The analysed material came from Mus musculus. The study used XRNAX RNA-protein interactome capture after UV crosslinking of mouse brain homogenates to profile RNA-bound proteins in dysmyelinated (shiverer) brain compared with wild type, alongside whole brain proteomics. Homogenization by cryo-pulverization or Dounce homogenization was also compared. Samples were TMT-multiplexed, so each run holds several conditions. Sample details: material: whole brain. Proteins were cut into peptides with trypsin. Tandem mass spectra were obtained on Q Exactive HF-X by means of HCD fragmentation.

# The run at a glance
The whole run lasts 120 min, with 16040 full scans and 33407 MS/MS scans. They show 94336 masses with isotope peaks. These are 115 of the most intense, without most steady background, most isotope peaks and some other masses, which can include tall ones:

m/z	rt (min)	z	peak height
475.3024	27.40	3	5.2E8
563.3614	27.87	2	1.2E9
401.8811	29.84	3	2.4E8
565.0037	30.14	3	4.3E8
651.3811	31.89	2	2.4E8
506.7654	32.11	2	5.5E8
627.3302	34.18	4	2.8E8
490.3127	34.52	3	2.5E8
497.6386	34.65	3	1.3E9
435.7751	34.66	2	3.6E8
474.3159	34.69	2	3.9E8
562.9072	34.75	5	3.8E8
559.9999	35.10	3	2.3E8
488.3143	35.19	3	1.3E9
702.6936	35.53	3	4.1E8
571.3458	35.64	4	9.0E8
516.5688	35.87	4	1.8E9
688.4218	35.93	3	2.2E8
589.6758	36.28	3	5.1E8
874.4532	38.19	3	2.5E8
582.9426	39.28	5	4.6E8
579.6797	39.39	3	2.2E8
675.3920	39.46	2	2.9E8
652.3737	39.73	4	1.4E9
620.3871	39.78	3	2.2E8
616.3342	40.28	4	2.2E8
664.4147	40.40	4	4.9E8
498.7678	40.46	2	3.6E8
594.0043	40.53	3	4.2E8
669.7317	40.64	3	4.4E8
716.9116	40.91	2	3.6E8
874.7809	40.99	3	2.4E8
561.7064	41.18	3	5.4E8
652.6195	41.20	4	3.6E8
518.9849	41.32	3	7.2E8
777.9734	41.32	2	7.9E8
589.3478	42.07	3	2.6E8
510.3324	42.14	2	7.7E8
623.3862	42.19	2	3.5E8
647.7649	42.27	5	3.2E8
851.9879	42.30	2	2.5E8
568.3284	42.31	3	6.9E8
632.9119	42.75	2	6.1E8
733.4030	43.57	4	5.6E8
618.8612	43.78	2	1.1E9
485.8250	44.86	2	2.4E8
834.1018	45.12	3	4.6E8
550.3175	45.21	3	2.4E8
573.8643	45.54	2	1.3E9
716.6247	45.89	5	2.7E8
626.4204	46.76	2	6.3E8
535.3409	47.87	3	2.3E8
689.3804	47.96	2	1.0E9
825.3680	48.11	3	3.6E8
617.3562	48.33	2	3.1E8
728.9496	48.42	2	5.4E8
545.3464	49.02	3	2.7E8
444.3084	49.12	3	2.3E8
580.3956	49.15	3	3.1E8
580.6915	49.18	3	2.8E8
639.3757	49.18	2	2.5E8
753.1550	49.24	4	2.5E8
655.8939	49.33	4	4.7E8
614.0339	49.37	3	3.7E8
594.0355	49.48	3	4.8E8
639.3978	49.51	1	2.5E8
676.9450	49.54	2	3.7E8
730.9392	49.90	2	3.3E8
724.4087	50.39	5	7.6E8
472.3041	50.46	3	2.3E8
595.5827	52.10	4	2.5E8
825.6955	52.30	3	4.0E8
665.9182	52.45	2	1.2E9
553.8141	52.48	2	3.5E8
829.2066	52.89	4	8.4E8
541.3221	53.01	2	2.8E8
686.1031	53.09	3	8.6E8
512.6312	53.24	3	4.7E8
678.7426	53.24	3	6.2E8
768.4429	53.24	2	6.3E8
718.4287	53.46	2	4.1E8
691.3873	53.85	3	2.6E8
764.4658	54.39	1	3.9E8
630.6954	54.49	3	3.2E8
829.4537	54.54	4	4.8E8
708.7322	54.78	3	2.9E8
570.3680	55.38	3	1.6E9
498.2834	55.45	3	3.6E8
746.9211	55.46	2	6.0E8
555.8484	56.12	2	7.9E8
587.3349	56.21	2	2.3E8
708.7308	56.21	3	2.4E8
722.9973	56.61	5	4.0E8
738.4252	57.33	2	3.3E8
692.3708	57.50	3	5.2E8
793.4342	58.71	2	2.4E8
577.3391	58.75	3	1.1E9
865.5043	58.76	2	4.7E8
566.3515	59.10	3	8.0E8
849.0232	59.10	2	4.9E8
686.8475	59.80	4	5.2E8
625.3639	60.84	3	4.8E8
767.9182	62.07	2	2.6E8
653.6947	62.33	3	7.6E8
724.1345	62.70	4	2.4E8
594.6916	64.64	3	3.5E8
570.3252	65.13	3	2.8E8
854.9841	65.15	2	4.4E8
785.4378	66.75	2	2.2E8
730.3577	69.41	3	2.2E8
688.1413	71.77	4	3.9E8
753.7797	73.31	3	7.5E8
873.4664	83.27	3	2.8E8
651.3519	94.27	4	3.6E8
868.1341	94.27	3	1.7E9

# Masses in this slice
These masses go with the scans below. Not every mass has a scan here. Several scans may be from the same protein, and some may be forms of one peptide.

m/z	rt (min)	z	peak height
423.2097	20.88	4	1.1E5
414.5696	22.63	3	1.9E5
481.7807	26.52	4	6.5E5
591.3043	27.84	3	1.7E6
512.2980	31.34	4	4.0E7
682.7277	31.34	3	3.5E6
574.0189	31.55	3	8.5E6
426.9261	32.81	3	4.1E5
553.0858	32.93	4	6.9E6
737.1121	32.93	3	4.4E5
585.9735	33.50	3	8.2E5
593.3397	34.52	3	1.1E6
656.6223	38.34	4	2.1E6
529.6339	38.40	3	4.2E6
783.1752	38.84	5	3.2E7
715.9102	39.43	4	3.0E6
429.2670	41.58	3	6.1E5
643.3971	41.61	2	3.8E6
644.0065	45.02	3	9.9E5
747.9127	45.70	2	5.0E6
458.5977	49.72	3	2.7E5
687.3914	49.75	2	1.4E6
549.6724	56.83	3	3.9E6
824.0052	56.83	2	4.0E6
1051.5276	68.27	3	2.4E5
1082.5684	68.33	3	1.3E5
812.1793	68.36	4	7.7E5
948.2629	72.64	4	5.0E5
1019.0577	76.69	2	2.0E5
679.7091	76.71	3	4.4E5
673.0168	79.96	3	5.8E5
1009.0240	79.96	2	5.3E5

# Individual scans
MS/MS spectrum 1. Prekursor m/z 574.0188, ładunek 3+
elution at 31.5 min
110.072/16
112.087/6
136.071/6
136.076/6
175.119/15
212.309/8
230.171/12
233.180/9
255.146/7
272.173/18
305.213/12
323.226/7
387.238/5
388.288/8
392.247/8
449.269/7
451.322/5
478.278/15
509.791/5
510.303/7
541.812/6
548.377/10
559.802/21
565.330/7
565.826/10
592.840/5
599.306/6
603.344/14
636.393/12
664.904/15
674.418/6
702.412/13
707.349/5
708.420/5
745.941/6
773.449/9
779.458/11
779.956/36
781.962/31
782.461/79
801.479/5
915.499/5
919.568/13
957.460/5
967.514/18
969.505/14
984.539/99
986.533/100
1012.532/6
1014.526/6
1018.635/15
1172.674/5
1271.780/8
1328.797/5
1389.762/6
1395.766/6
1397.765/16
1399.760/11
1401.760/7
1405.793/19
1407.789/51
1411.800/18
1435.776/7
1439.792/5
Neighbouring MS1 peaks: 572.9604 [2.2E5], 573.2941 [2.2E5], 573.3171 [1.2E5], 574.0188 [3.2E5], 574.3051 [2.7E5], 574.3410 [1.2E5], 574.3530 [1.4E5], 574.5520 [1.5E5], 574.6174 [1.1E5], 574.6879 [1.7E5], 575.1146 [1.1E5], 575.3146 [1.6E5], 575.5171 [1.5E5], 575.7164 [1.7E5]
Top candidate: (+304.21)-SGPGVVNTK(+304.21)PR
How sure: confident
Ion assignments: y2 at 272.173, y1 at 175.119, y6 at 1018.635, y10^2 at 664.904, b4 at 603.344, b5 at 702.412, y5 at 919.568, y9^2 at 636.393, cleaved tag at 305.213, y9 at 1271.780, b1 at 392.247, y2-17 at 255.146, b2 at 449.269, immonium R-17 at 112.087, a5 at 674.418, y10 at 1328.797, b6 at 801.479

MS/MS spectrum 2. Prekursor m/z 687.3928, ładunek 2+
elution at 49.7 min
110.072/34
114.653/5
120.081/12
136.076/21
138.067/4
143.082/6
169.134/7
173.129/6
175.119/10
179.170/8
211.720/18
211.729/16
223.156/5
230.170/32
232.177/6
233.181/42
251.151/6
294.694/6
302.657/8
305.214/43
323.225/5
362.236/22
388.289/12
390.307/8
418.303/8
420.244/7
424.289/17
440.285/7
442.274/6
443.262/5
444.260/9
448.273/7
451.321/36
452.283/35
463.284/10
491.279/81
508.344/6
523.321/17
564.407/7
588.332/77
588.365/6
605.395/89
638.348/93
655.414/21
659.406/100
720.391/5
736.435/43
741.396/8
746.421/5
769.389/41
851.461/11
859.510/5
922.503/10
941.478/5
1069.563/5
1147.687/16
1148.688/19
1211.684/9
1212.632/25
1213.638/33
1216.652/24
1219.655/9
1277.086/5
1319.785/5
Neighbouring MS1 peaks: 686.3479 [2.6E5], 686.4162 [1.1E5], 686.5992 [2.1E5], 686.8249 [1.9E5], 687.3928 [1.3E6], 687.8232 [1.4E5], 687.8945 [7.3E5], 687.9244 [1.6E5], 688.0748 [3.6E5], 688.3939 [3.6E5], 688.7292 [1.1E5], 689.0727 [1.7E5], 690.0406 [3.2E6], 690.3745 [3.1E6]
Top candidate: (+304.21)-FADMPGK(+304.21)
How sure: confident
Ion assignments: b3 at 638.348, y3 at 605.395, y4 at 736.435, cleaved tag at 305.214, b4 at 769.389, y1 at 451.321, b1 at 452.283, a1 at 424.289, b2 at 523.321, immonium F at 120.081, y5 at 851.461, y6 at 922.503, a4 at 741.396, y2 at 508.344, y3-17 at 588.365

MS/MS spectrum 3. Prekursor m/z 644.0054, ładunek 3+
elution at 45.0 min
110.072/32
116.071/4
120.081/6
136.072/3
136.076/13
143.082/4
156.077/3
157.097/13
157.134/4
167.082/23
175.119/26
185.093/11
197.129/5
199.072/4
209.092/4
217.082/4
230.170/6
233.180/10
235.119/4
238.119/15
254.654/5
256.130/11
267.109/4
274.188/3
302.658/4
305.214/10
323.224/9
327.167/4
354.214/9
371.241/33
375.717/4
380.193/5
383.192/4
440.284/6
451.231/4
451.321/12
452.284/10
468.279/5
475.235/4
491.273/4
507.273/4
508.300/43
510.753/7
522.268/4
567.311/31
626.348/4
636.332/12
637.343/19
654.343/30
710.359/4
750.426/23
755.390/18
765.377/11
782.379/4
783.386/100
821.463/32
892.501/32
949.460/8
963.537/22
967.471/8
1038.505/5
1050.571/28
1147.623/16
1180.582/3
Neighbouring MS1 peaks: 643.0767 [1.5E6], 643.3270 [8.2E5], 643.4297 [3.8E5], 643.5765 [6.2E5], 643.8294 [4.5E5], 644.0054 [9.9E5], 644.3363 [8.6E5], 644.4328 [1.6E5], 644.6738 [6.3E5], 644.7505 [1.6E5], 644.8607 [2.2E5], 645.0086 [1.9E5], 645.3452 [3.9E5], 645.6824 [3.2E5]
Top candidate: (+304.21)-FDSEPSAAALEHPVR
How sure: confident
Ion assignments: b4 at 783.386, y4 at 508.300, y3 at 371.241, immonium H at 110.072, y7 at 821.463, y8 at 892.501, b2 at 567.311, b3 at 654.343, y10 at 1050.571, y1 at 175.119, int. PS-18 at 167.082, y6 at 750.426, y9 at 963.537, y5 at 637.343, a4 at 755.390, y11 at 1147.623, int. PSA-18 at 238.119, int. PS-28 at 157.097, b3-18 at 636.332, int. PSA at 256.130, b4-18 at 765.377, int. PS at 185.093, b1 at 452.284, cleaved tag at 305.214, y3-17 at 354.214, b6-18 at 949.460, b6 at 967.471, immonium F at 120.081, int. PV at 197.129, y4^2 at 254.654, b7 at 1038.505, int. LEH at 380.193, int. HP at 235.119, int. ALEH at 451.231, int. SE-18 at 199.072, y4-17 at 491.273, int. AA at 143.082, int. SE at 217.082, int. EH at 267.109, int. PSAA at 327.167, y6^2 at 375.717, a3 at 626.348, b9 at 1180.582, y2 at 274.188

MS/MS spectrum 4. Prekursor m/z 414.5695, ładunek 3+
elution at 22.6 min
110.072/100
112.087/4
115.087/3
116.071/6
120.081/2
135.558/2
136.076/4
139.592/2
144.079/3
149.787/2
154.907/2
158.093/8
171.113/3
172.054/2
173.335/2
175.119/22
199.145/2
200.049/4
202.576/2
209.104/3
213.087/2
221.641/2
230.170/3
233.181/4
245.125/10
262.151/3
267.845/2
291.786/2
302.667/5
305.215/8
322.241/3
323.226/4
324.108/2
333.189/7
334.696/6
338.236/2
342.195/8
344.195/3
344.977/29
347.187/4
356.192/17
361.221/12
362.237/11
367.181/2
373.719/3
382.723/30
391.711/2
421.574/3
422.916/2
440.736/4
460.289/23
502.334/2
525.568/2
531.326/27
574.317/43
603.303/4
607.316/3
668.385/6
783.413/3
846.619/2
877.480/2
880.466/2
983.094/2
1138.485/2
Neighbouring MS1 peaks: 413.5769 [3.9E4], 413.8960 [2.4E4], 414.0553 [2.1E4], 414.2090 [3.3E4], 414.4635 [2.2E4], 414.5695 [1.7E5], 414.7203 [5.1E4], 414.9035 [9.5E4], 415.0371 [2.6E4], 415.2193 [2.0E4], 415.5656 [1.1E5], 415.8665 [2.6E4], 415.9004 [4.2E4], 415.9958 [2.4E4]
Top candidate: (+304.21)-GPN(+0.98)HAVVSR
How sure: confident
Ion assignments: immonium H at 110.072, b3 at 574.317, y5 at 531.326, y4 at 460.289, y1 at 175.119, b4^2 at 356.192, y3 at 361.221, b1 at 362.237, y2-17 at 245.125, cleaved tag at 305.215, y1-17 at 158.093, y6 at 668.385, y6^2 at 334.696, y8^2 at 440.736, b4-18^2 at 347.187, immonium R-17 at 112.087, int. HA at 209.104, int. AV at 171.113, y7 at 783.413, y2 at 262.151, y3-17 at 344.195, b5^2 at 391.711, int. PN(+0.98) at 213.087, y8 at 880.466, y4-18^2 at 221.641, int. VV at 199.145

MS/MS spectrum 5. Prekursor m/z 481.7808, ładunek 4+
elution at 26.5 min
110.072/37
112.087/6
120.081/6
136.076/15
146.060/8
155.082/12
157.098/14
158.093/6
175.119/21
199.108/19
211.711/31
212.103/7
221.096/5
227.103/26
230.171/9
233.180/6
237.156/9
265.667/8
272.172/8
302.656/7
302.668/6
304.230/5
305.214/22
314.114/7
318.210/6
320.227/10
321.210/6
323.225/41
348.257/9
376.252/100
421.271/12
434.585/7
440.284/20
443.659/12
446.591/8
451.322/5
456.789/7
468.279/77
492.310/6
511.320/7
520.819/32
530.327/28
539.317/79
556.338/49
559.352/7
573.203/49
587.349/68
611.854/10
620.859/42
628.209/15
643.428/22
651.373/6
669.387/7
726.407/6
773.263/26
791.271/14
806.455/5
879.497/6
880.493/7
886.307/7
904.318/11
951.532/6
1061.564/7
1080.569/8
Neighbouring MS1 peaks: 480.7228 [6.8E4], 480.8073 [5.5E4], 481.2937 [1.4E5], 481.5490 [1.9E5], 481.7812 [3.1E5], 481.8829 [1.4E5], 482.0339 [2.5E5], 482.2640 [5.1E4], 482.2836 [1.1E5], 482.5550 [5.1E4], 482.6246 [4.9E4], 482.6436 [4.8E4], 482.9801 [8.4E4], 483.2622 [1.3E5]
Top candidate: (+304.21)-APGGPEAGAAHK(+304.21)PR
How sure: confident
Ion assignments: b1 at 376.252, b4 at 587.349, y8^2 at 556.338, y9^2 at 620.859, immonium H at 110.072, y7^2 at 520.819, b3 at 530.327, cleaved tag at 305.214, y1 at 175.119, y4^2 at 421.271, y9-18^2 at 611.854, a1 at 348.257, y2 at 272.172, y10^3 at 446.591, a4 at 559.352, int. PGG at 212.103, y5^2 at 456.789, y10^2 at 669.387, y12^2 at 726.407, y1-17 at 158.093, immonium R-17 at 112.087, y6^2 at 492.310

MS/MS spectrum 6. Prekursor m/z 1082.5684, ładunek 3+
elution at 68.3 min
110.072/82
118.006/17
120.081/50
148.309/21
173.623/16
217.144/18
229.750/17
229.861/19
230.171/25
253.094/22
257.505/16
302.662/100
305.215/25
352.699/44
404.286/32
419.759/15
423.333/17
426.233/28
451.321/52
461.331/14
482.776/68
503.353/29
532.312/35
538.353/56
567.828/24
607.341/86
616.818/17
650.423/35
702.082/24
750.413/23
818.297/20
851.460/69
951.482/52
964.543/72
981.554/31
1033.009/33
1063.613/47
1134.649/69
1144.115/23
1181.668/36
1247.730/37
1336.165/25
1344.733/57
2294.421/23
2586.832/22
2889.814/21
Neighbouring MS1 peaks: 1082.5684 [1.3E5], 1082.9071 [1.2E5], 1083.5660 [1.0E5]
Top candidate: (+304.21)-TSNPFLVAIHDSEADYVTTDNLSK(+304.21)
How sure: confident
Ion assignments: b3 at 607.341, immonium H at 110.072, b6 at 964.543, b5 at 851.460, b8 at 1134.649, y9 at 1344.733, y2 at 538.353, b15^2 at 951.482, y1 at 451.321, immonium F at 120.081, b7 at 1063.613, b9 at 1247.730, y8 at 1181.668, b16^2 at 1033.009, y6 at 981.554, cleaved tag at 305.215, b11^2 at 750.413, int. HD at 253.094

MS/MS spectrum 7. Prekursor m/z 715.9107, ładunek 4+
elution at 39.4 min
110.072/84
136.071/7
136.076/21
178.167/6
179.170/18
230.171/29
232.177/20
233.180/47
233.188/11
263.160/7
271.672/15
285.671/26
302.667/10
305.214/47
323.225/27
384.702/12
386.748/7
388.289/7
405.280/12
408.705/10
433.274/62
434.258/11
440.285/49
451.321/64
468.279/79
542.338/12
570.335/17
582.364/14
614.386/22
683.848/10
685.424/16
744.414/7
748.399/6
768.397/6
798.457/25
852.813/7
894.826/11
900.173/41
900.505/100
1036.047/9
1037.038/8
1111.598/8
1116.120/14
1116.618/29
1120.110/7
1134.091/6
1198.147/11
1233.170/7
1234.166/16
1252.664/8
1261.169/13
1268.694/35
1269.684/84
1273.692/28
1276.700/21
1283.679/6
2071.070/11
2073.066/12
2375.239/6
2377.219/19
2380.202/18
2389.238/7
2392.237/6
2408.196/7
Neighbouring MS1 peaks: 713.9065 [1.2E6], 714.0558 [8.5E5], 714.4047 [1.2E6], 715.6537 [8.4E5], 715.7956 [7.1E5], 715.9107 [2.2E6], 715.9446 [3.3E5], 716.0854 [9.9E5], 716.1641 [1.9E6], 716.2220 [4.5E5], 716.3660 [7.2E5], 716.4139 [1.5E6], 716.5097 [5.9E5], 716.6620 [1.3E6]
Top candidate: unknown

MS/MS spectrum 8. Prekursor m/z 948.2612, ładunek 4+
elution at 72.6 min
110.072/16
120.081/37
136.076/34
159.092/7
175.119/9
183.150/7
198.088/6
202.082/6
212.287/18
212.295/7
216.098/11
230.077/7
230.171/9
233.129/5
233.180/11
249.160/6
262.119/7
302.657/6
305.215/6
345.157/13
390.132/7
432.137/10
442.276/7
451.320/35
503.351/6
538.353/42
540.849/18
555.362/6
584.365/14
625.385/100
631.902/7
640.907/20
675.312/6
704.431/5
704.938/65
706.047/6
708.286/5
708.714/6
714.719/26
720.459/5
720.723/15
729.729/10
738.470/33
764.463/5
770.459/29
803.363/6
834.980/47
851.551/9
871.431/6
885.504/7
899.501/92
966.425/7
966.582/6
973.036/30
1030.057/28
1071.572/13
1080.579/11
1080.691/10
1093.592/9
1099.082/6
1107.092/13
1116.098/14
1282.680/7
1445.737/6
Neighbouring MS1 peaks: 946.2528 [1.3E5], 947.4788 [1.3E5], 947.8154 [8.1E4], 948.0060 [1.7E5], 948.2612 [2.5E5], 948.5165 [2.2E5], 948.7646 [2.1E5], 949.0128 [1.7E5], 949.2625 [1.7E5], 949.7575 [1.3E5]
Top candidate: (+304.21)-K(+304.21)ETISLQMEEFNTAIYSNDDLLSSK(+304.21) selected as M+1
How sure: confident
Ion assignments: y3 at 625.385, b10^2 at 899.501, b7^2 at 704.938, b9^2 at 834.980, y2 at 538.353, immonium F at 120.081, y1 at 451.320, immonium Y at 136.076, y4 at 738.470, b11^2 at 973.036, b8^2 at 770.459, b12^2 at 1030.057, b6^2 at 640.907, b4^2 at 540.849, b14^2 at 1116.098, b5^2 at 584.365, b14-18^2 at 1107.092, b13-18^2 at 1071.572, int. NT at 216.098, b13^2 at 1080.579, b4 at 1080.691, int. SNDD at 432.137, y5 at 851.551, b6-18^2 at 631.902, y9 at 1282.680, int. MEE at 390.132, int. ND at 230.077, int. FN at 262.119, int. NT-18 at 198.088, y10 at 1445.737, cleaved tag at 305.215, y6 at 966.582, int. SN at 202.082, y4-18 at 720.459

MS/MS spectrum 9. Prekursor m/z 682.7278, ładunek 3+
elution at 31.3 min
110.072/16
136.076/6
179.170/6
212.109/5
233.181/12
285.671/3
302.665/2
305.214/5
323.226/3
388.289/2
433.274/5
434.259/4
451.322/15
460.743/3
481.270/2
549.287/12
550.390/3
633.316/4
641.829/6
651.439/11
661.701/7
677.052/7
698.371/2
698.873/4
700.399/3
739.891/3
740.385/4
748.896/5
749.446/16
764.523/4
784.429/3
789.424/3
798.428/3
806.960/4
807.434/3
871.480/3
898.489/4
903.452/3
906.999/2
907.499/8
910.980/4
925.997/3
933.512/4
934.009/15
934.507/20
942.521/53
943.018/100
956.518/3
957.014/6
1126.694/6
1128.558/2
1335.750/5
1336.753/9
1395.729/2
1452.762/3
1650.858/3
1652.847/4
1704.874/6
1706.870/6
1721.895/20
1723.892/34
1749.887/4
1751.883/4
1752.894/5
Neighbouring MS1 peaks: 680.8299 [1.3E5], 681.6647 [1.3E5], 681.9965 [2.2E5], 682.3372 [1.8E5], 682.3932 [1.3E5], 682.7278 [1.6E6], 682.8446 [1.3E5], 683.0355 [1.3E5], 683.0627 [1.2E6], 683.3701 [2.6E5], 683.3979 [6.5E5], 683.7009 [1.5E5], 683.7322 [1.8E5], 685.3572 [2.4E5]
Top candidate: (+304.21)-EDSQRPGAHLTVK(+304.21)
How sure: confident
Ion assignments: y11^2 at 749.446, immonium H at 110.072, y1 at 451.322, b2 at 549.287, y3 at 651.439, p-17^3 at 677.052, y8 at 1126.694, b9^2 at 641.829, b11^2 at 748.896, cleaved tag at 305.214, y4 at 764.523, b9-17^2 at 633.316, b1 at 434.259, b10^2+i at 698.873, y12^2 at 806.960, b11-17^2 at 740.385, y2 at 550.390, b11-18^2 at 739.891, b12^2 at 798.428, b5-17 at 903.452, b12-18^2 at 789.424, b5^2 at 460.743, b10^2 at 698.371, b10 at 1395.729, b8-17 at 1128.558

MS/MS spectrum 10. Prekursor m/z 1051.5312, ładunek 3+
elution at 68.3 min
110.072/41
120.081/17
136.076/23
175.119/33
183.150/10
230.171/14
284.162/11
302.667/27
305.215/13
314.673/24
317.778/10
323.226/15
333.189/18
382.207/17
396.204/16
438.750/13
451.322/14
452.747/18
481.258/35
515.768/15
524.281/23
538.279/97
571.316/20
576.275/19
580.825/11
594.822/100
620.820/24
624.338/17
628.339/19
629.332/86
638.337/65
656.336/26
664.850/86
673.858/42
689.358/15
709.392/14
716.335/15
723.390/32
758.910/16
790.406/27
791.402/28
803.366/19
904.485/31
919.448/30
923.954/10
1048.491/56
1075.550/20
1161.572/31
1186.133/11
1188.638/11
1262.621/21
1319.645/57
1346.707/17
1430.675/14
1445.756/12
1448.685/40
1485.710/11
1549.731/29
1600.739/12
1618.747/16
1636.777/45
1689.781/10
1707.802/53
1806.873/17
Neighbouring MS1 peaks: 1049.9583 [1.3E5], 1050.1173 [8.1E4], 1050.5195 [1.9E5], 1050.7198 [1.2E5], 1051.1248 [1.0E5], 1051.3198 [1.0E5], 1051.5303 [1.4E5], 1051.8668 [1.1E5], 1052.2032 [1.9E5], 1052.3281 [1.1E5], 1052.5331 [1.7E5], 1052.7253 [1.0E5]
Top candidate: (+304.21)-EHGYLGNLSAVASTEGTIEETLNEASR
How sure: confident
Ion assignments: b8^2 at 594.822, b7^2 at 538.279, b9-18^2 at 629.332, b10-18^2 at 664.850, b9^2 at 638.337, y12 at 1319.645, y9 at 1048.491, y16 at 1707.802, y15 at 1636.777, b10^2 at 673.858, immonium H at 110.072, y13 at 1448.685, b6^2 at 481.258, y1 at 175.119, b11^2 at 723.390, y10 at 1161.572, b5 at 904.485, y8 at 919.448, y14 at 1549.731, b4 at 791.402, y7 at 790.406, b3^2 at 314.673, immonium Y at 136.076, y11 at 1262.621, b7 at 1075.550, b2 at 571.316, b3 at 628.339, y5 at 576.275, b5^2 at 452.747, y3 at 333.189, b10 at 1346.707, y17 at 1806.873, y15-18 at 1618.747, b4^2 at 396.204, b12^2 at 758.910, y6 at 689.358, y13-17^2 at 716.335, y13-18 at 1430.675, cleaved tag at 305.215, b8 at 1188.638, y16-18 at 1689.781

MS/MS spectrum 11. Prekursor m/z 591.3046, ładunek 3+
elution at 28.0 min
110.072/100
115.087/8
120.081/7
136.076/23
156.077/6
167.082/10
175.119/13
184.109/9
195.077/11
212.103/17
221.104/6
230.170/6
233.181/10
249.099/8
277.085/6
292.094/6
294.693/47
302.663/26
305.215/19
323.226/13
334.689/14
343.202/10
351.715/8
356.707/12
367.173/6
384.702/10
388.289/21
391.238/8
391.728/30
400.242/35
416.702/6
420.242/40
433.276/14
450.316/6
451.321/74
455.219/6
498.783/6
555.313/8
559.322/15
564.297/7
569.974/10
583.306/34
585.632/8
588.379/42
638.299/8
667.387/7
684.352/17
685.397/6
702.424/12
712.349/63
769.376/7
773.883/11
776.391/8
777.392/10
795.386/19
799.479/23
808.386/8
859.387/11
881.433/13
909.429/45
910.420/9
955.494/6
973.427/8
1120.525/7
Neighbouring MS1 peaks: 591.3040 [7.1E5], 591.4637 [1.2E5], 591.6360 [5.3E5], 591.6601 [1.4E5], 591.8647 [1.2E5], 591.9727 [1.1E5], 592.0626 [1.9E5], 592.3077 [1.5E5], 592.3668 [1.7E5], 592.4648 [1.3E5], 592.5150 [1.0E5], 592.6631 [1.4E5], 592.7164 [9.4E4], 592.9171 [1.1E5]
Top candidate: (+304.21)-DYEM(+15.99)NPNHK(+304.21)
How sure: confident
Ion assignments: immonium H at 110.072, y1 at 451.321, b3 at 712.349, y2^2 at 294.693, b5-64 at 909.429, y2 at 588.379, b1 at 420.242, y4^2 at 400.242, b2 at 583.306, y4-17^2 at 391.728, y4 at 799.479, immonium Y at 136.076, cleaved tag at 305.215, b4-64 at 795.386, a3 at 684.352, int. NP at 212.103, y3 at 702.424, b4 at 859.387, p-64^3 at 569.974, y3-17^2 at 343.202, int. NP-28 at 184.109, p-17^3 at 585.632, a2 at 555.313, b5 at 973.427, y3^2 at 351.715, b7-64 at 1120.525, int. EM(+15.99) at 277.085, y3-17 at 685.397

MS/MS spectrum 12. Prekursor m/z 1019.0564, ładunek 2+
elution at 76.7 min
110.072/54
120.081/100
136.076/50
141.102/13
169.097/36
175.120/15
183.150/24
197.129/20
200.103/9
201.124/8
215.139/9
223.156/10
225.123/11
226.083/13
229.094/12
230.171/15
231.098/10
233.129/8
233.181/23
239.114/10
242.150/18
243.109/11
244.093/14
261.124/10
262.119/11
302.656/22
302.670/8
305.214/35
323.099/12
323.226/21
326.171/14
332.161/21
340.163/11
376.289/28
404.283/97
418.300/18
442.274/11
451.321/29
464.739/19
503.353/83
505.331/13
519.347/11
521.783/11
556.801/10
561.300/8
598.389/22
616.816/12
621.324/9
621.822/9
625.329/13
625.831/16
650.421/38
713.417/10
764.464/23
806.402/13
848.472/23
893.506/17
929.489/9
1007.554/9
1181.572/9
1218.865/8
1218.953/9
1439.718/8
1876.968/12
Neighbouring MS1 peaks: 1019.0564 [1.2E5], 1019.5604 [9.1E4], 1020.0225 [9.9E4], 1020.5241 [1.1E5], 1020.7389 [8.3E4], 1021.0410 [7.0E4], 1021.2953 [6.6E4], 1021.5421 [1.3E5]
Top candidate: (+304.21)-VTVEDLFSEDFK(+304.21)
How sure: confident
Ion assignments: immonium F at 120.081, b1 at 404.283, cleaved tag at 305.214, y1 at 451.321, a1 at 376.289, b5 at 848.472, y2 at 598.389, b2 at 505.331, y3 at 713.417, y5 at 929.489, b10 at 1439.718

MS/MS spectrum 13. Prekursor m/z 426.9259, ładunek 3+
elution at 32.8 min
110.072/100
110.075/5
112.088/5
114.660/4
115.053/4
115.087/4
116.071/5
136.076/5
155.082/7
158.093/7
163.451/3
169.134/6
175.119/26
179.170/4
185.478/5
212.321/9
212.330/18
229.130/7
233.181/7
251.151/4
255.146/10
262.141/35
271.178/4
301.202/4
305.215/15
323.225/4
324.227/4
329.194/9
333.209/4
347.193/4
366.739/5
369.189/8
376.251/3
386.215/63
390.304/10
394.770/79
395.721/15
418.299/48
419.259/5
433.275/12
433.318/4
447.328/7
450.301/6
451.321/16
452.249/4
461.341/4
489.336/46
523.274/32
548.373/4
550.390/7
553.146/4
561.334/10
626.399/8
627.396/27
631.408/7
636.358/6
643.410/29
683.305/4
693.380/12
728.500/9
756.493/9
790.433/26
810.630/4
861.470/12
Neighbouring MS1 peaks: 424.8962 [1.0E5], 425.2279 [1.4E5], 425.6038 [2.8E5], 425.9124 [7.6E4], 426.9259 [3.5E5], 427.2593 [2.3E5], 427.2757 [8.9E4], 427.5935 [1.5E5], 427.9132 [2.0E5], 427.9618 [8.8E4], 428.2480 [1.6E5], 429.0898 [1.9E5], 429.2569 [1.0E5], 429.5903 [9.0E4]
Top candidate: (+304.21)-LAPGLHGGPR
How sure: confident
Ion assignments: immonium H at 110.072, y4 at 386.215, b1 at 418.299, b2 at 489.336, y5^2 at 262.141, y5 at 523.274, b4 at 643.410, y1 at 175.119, y8 at 790.433, cleaved tag at 305.215, y8^2 at 395.721, y7 at 693.380, y9 at 861.470, y2-17 at 255.146, a1 at 390.304, a5 at 728.500, b5 at 756.493, y3 at 329.194, y4-17 at 369.189, int. PG at 155.082, y1-17 at 158.093, y6 at 636.358, immonium R-17 at 112.088, a2 at 461.341, int. LH at 251.151, y7^2 at 347.193

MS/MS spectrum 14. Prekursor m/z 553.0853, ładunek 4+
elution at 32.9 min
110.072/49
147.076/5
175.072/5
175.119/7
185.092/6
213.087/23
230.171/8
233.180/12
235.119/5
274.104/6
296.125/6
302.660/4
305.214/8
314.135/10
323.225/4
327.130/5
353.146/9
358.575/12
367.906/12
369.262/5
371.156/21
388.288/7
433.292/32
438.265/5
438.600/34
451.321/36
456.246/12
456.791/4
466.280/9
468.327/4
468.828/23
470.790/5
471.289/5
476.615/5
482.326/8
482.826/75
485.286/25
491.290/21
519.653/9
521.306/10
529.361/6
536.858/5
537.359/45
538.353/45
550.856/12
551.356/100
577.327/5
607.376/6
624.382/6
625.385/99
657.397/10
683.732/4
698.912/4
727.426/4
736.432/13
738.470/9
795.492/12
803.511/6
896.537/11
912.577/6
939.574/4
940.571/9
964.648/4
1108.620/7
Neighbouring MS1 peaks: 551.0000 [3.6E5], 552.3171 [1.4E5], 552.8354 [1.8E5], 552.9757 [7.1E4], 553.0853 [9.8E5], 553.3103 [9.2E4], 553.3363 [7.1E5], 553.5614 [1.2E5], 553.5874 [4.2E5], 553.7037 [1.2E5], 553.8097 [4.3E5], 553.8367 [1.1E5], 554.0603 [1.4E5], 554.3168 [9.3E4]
Top candidate: (+304.21)-K(+304.21)QVHPDTGISSK(+304.21)
How sure: confident
Ion assignments: b4^2 at 551.356, y3 at 625.385, b3^2 at 482.826, immonium H at 110.072, y2 at 538.353, y1 at 451.321, b6^3 at 438.600, b2^2 at 433.292, int. PD at 213.087, b8^3 at 491.290, int. PDTG at 371.156, b8^2 at 736.432, y5 at 795.492, b4^3 at 367.906, y6 at 896.537, int. PDT at 314.135, b6^2 at 657.397, y4 at 738.470, cleaved tag at 305.214, y8 at 1108.620, int. PD-28 at 185.092, int. PDT-18 at 296.125, int. DTG at 274.104, y3-18 at 607.376, b1^2 at 369.262, int. SS-28 at 147.076, int. SS at 175.072, int. HP at 235.119, b8-18^2 at 727.426, b3 at 964.648, b7-18^2 at 698.912

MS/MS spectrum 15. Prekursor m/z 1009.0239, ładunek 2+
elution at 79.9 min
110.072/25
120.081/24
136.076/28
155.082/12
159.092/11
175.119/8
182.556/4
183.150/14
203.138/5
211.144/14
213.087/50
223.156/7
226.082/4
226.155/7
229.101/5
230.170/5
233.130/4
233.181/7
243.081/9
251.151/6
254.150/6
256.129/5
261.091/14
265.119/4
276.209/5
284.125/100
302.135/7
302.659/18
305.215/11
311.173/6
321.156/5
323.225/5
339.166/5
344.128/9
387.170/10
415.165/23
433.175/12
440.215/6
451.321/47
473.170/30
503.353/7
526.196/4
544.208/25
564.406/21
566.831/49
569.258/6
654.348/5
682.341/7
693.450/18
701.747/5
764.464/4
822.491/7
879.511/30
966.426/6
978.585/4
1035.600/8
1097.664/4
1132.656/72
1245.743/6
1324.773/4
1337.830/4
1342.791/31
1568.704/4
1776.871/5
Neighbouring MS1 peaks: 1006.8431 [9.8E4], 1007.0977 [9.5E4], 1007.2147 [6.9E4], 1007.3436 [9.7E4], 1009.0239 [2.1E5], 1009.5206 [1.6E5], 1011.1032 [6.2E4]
Top candidate: (+42.01)-SMPDAMPLPGVGEELK(+304.21)
How sure: confident
Ion assignments: int. PDA at 284.125, y8 at 1132.656, int. PD at 213.087, y8^2 at 566.831, y1 at 451.321, y10 at 1342.791, b4 at 473.170, y5 at 879.511, b5 at 544.208, int. MPDA at 415.165, y2 at 564.406, y3 at 693.450, int. PL-28 at 183.150, int. PL at 211.144, b2 at 261.091, int. PG at 155.082, cleaved tag at 305.215, b2-18 at 243.081, int. MPD at 344.128, y7 at 1035.600, y4 at 822.491, int. PGVGE at 440.215, int. PGVGEE at 569.258, int. PGVG at 311.173, int. PGV at 254.150, y9 at 1245.743, int. MP at 229.101, b5-18 at 526.196, y6 at 978.585, y10-18 at 1324.773

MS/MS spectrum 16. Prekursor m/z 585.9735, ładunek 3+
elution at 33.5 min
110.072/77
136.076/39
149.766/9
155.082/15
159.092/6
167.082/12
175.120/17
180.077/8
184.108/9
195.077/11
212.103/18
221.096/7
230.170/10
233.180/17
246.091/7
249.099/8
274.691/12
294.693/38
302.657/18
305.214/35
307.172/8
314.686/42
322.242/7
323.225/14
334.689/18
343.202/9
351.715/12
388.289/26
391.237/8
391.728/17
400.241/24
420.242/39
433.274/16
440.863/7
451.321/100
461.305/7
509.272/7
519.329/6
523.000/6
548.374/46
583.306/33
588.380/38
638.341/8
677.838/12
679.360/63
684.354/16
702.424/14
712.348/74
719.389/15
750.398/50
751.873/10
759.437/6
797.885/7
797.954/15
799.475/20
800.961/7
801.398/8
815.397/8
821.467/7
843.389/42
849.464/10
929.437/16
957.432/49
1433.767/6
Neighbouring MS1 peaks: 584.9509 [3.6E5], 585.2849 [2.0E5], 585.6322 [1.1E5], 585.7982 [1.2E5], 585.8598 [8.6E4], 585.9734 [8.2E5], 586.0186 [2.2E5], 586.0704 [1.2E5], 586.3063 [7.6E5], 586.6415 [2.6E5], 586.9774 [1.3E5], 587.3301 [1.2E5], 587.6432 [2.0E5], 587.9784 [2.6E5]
Relative to scan 11, the neutral mass is about 15.99 Da lighter. Shared peaks include that scan's b3, y1, y2, y2^2, y3, y3^2, y4 and y4^2. Moved by the same mass: that scan's b4 to 843.389, b5 to 957.432.
Top candidate: (+304.21)-DYEMNPNHK(+304.21)
How sure: confident
Ion assignments: y1 at 451.321, immonium H at 110.072, b3 at 712.348, b5 at 957.432, b4 at 843.389, immonium Y at 136.076, b1 at 420.242, y2 at 588.380, y2^2 at 294.693, cleaved tag at 305.214, b2 at 583.306, y4^2 at 400.241, y4 at 799.475, int. NP at 212.103, y4-17^2 at 391.728, a3 at 684.354, a5 at 929.437, y3 at 702.424, y3^2 at 351.715, y3-17^2 at 343.202, int. NP-28 at 184.108, a4 at 815.397, int. MN at 246.091

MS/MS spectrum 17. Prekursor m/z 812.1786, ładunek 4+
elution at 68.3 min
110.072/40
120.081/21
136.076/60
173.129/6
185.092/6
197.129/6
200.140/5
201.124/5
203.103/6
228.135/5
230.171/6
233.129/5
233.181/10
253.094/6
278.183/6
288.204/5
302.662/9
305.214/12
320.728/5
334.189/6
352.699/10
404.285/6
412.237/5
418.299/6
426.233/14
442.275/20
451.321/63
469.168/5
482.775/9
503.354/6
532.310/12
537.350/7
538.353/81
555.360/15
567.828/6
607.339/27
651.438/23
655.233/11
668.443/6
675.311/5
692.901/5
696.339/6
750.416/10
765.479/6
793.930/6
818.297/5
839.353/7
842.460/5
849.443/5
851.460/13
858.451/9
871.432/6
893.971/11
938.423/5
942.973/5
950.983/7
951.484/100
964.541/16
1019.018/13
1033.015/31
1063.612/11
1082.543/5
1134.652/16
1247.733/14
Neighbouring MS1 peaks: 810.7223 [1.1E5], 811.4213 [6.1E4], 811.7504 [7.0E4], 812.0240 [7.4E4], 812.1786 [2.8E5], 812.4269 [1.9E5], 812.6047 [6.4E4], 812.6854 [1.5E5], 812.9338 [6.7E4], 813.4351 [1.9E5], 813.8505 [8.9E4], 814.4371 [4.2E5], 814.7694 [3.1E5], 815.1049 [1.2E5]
Same neutral mass as scan 6, at another charge and at about the same time. Recurring here: that scan's b7, b8, b9, b11^2, b15^2, b16^2, y1 and y2.
Top candidate: (+304.21)-TSNPFLVAIHDSEADYVTTDNLSK(+304.21)
How sure: confident
Ion assignments: b15^2 at 951.484, y2 at 538.353, y1 at 451.321, immonium Y at 136.076, immonium H at 110.072, b16^2 at 1033.015, b3 at 607.339, y3 at 651.438, immonium F at 120.081, b8 at 1134.652, b6 at 964.541, b9 at 1247.733, b5 at 851.460, cleaved tag at 305.214, b7 at 1063.612, b14^2 at 893.971, b11^2 at 750.416, b13^2 at 858.451, int. VT-28 at 173.129, b12^2 at 793.930, int. TT at 203.103, int. TT-18 at 185.092, y4 at 765.479, int. HD at 253.094, int. NL at 228.135, int. NL-28 at 200.140, int. HDSE at 469.168, b13-18^2 at 849.443, b10^2 at 692.901, b15-17^2 at 942.973, int. VT at 201.124, b17^2 at 1082.543

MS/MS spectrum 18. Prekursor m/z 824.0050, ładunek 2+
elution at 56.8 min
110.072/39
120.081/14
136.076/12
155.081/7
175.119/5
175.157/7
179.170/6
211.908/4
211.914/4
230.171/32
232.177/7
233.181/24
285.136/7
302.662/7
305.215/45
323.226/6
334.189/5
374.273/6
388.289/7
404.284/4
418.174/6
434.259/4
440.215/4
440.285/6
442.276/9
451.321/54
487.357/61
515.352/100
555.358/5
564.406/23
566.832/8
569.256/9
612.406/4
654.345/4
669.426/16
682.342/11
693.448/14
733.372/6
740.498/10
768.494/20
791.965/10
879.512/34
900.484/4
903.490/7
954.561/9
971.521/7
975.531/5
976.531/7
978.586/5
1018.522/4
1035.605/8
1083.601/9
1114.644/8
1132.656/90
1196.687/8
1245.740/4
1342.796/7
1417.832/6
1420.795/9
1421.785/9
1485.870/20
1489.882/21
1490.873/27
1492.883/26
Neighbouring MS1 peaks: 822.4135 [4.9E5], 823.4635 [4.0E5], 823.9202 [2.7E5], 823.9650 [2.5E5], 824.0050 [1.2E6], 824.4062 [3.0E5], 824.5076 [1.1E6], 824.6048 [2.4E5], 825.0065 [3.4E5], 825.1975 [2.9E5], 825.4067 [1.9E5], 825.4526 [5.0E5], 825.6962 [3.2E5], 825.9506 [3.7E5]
Relative to scan 15, this peptide measures about 370.04 Da lighter. Recurring here: that scan's y2, y3, y5, y6, y7, y8, y8^2 and y9.
Top candidate: (+304.21)-PLPGVGEELK(+304.21)
How sure: confident
Ion assignments: b2 at 515.352, y8 at 1132.656, a2 at 487.357, y1 at 451.321, cleaved tag at 305.215, y5 at 879.512, y2 at 564.406, b5 at 768.494, b4 at 669.426, y3 at 693.448, a5 at 740.498, b8 at 1083.601, b7 at 954.561, int. PGVGEE at 569.256, y7 at 1035.605, y8^2 at 566.832, y8-18 at 1114.644, b9 at 1196.687, int. PG at 155.081, a1 at 374.273, y6 at 978.586, b3 at 612.406, int. PGVGE at 440.215, y9 at 1245.740

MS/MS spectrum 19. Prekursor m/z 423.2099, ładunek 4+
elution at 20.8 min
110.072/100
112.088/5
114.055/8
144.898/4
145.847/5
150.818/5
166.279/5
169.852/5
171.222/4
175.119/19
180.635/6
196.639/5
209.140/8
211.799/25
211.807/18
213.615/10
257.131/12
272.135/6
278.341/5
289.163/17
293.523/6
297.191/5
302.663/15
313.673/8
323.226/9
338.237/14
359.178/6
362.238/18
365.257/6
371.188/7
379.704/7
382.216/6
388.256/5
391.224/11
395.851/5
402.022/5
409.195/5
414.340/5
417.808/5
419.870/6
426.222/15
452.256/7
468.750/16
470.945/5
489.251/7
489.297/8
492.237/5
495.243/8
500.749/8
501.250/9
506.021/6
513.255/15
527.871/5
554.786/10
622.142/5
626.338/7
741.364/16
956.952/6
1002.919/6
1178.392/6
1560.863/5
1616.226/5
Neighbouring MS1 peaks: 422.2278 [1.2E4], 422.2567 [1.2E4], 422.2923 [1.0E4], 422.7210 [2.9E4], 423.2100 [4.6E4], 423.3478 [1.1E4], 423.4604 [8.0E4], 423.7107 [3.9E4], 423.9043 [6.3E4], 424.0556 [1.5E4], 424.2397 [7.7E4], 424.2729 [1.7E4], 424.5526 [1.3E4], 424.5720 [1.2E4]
Top candidate: (+304.21)-M(+15.99)M(+15.99)NHVDLSHNR
How sure: confident
Ion assignments: immonium H at 110.072, y1 at 175.119, y2 at 289.163, y6 at 741.364, y3 at 426.222, y4 at 513.255, y4^2 at 257.131, y3^2 at 213.615, y4-18 at 495.243, y5^2 at 313.673, b1 at 452.256, y5 at 626.338, y8^2 at 489.251, y6^2 at 371.188, y2-17 at 272.135, immonium R-17 at 112.088, y3-17 at 409.195

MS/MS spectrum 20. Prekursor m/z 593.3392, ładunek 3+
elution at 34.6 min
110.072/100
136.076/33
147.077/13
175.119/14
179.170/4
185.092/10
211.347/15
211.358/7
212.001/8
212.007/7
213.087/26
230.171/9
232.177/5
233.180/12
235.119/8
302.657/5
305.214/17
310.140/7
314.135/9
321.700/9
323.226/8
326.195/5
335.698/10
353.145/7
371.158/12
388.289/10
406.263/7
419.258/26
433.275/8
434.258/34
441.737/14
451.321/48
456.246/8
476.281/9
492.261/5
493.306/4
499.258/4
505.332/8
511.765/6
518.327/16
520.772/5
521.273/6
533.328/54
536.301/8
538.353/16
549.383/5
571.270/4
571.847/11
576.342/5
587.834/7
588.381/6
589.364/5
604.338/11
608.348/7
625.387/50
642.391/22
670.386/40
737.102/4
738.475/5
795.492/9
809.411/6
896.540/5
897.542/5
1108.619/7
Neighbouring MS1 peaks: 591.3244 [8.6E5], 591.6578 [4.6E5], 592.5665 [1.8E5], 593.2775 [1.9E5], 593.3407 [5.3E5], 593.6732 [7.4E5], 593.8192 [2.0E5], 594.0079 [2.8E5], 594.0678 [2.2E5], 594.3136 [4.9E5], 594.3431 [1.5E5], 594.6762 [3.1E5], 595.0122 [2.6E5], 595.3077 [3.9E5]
Compared with scan 14, the neutral mass is about 431.32 Da lighter. The peaks in common include scan 14's y1, y2, y3, y4, y5, y6 and y8. Shifted by that mass, divided by the ion's charge: scan 14's b3 to 533.328 (b2 here), b4^2 to 335.698 (b3^2 here), b6^2 to 441.737 (b5^2 here), b8^2 to 520.772 (b7^2 here).
Top candidate: (+304.21)-Q(+0.98)VHPDTGISSK(+304.21)
How sure: confident
Ion assignments: immonium H at 110.072, b2 at 533.328, y3 at 625.387, y1 at 451.321, b3 at 670.386, b1 at 434.258, int. PD at 213.087, a3 at 642.391, cleaved tag at 305.214, y2 at 538.353, b5^2 at 441.737, int. PDTG at 371.158, b3^2 at 335.698, int. PD-28 at 185.092, y5 at 795.492, int. PDT at 314.135, a2 at 505.332, int. HP at 235.119, y8 at 1108.619, a1 at 406.263, b7-18^2 at 511.765, b7^2+i at 521.273, y6+i at 897.542, y4 at 738.475, b7^2 at 520.772, y6 at 896.540, b6^2 at 492.261, int. PDTGIS at 571.270

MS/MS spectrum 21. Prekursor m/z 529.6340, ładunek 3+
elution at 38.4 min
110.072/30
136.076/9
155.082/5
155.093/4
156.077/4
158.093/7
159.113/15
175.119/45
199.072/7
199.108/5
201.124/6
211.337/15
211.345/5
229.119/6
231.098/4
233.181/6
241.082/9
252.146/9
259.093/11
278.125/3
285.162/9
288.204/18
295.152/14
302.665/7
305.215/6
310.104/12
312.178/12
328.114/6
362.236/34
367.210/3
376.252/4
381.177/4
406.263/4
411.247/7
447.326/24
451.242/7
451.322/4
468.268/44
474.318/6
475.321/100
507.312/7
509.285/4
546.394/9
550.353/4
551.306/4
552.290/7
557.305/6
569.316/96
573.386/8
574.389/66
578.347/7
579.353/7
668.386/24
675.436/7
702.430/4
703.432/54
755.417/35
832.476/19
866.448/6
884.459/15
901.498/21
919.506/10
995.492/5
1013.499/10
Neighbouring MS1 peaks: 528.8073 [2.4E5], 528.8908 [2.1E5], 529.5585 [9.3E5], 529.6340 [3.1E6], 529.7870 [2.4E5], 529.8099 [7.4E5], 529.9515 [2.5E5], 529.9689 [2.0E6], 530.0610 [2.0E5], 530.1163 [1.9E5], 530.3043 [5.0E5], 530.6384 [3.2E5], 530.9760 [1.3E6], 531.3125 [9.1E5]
Top candidate: (+304.21)-GIVEESVTGVHR
How sure: confident
Ion assignments: b2 at 475.321, y5 at 569.316, b3 at 574.389, b4 at 703.432, y1 at 175.119, y4 at 468.268, y7 at 755.417, b1 at 362.236, immonium H at 110.072, y6 at 668.386, a2 at 447.326, b6-18 at 901.498, b5 at 832.476, y8 at 884.459, y2-17 at 295.152, y2 at 312.178, int. EE at 259.093, y9 at 1013.499, b6 at 919.506, int. EE-18 at 241.082, y5^2 at 285.162, a3 at 546.394, y3 at 411.247, y5-17 at 552.290, y1-17 at 158.093, a4 at 675.436, y4-17 at 451.242, y8-18 at 866.448, cleaved tag at 305.215, int. VE at 229.119, int. VT at 201.124, y9-18 at 995.492, y5-18 at 551.306, int. EE-28 at 231.098

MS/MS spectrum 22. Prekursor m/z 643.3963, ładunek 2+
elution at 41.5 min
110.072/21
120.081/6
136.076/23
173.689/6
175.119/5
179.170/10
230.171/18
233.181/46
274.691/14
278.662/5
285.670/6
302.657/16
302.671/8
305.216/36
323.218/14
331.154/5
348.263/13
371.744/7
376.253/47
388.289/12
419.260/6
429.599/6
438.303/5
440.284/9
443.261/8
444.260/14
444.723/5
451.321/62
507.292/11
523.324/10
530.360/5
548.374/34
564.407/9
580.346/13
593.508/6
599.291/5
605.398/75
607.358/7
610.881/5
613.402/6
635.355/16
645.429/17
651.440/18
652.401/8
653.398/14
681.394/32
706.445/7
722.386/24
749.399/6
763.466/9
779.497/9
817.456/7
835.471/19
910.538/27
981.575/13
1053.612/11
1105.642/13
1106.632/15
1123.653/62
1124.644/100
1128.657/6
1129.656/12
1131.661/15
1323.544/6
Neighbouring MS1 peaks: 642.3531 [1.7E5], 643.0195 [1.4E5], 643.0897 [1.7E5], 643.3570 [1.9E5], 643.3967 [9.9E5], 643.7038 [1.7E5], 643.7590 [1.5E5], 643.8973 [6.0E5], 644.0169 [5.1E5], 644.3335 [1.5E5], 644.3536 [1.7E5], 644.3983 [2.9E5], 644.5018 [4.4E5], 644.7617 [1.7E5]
Top candidate: (+304.21)-AFGTPGK(+304.21)
How sure: confident
Ion assignments: y3 at 605.398, y1 at 451.321, b1 at 376.253, cleaved tag at 305.216, b4 at 681.394, y6 at 910.538, b6 at 835.471, a4 at 653.398, a1 at 348.263, b3 at 580.346, b2 at 523.324, y5 at 763.466, y4 at 706.445, b6-18 at 817.456, immonium F at 120.081

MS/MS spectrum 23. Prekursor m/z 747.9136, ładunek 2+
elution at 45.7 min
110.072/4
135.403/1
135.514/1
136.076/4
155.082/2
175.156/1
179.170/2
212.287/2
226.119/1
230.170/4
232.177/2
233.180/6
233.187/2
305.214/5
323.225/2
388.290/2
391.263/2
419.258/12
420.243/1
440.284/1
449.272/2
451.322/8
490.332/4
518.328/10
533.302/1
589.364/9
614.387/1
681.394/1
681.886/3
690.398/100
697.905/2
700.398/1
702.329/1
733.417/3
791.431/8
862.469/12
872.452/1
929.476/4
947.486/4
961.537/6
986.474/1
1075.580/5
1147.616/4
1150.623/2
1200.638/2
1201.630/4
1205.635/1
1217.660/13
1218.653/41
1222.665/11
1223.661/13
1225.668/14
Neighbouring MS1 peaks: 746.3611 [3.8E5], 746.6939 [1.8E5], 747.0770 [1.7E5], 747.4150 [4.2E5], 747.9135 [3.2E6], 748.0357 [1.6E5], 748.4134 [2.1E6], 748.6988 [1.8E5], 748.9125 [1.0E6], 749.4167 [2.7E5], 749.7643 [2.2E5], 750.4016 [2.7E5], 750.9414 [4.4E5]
Top candidate: no peptide assigned

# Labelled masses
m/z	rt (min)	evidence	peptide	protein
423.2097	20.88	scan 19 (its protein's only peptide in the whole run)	(+304.21)-M(+15.99)M(+15.99)NHVDLSHNR	Cd180 (rests on one peptide)
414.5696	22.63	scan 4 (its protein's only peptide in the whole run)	(+304.21)-GPN(+0.98)HAVVSR	TF of Bos taurus, a contaminant (rests on one peptide)
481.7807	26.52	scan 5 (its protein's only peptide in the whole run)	(+304.21)-APGGPEAGAAHK(+304.21)PR	RIKEN cDNA 2200002D01 gene (Q9D809) (rests on one peptide)
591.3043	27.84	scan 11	(+304.21)-DYEM(+15.99)NPNHK(+304.21)	Sltm
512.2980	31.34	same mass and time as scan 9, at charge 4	(+304.21)-EDSQRPGAHLTVK(+304.21)	Hnrnpa1
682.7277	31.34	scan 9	(+304.21)-EDSQRPGAHLTVK(+304.21)	Hnrnpa1
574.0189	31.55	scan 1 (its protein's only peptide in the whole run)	(+304.21)-SGPGVVNTK(+304.21)PR	Map1s (rests on one peptide)
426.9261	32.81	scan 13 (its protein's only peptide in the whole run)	(+304.21)-LAPGLHGGPR	Cdh5 (rests on one peptide)
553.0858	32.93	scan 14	(+304.21)-K(+304.21)QVHPDTGISSK(+304.21)	H2bc4 (or a close relative)
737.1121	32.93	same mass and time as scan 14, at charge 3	(+304.21)-K(+304.21)QVHPDTGISSK(+304.21)	H2bc4 (or a close relative)
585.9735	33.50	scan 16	(+304.21)-DYEMNPNHK(+304.21)	Sltm
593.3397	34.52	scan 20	(+304.21)-Q(+0.98)VHPDTGISSK(+304.21)	H2bc4 (or a close relative)
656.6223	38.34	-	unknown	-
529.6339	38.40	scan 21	(+304.21)-GIVEESVTGVHR	Ahcyl1 (or a close relative)
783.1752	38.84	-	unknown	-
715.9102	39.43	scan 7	unknown	-
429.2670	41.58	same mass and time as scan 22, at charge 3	(+304.21)-AFGTPGK(+304.21)	Slc38a3
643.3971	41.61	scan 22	(+304.21)-AFGTPGK(+304.21)	Slc38a3
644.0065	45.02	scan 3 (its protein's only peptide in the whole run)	(+304.21)-FDSEPSAAALEHPVR	Son (rests on one peptide)
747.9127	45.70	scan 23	unknown	-
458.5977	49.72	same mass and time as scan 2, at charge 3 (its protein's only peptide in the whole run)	(+304.21)-FADMPGK(+304.21)	Wbp11 (rests on one peptide)
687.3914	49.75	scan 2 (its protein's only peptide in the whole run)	(+304.21)-FADMPGK(+304.21)	Wbp11 (rests on one peptide)
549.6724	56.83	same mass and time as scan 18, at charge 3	(+304.21)-PLPGVGEELK(+304.21)	Ahcyl1
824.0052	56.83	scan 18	(+304.21)-PLPGVGEELK(+304.21)	Ahcyl1
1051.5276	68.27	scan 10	(+304.21)-EHGYLGNLSAVASTEGTIEETLNEASR	Rtn4
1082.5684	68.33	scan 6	(+304.21)-TSNPFLVAIHDSEADYVTTDNLSK(+304.21)	Rtn4
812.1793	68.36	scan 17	(+304.21)-TSNPFLVAIHDSEADYVTTDNLSK(+304.21)	Rtn4
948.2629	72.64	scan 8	(+304.21)-K(+304.21)ETISLQMEEFNTAIYSNDDLLSSK(+304.21) selected as M+1	Rtn4
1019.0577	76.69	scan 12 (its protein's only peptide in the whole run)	(+304.21)-VTVEDLFSEDFK(+304.21)	Dpp6 (rests on one peptide)
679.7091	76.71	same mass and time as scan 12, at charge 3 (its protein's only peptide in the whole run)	(+304.21)-VTVEDLFSEDFK(+304.21)	Dpp6 (rests on one peptide)
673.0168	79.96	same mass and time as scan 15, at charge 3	(+42.01)-SMPDAMPLPGVGEELK(+304.21)	Ahcyl1
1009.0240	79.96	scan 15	(+42.01)-SMPDAMPLPGVGEELK(+304.21)	Ahcyl1

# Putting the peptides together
- Scans 6, 8, 10 and 17: 3 peptides of Reticulon-4 (Rtn4, Q99P72). These scans cover residues 232-258, 492-515 and 801-825 of its 1162 residues.
- Scans 14 and 20: 2 peptides of Histone H2B type 1-C/E/G (H2bc4, Q6ZWY9). These scans cover residues 47-58 of its 126 residues. Each could also come from a close relative.
- Scans 15, 18 and 21: 3 peptides of S-adenosylhomocysteine hydrolase-like protein 1 (Ahcyl1, Q80SW1). These scans cover residues 2-17 and 250-261 of its 530 residues. 1 of the peptides could also come from a close relative.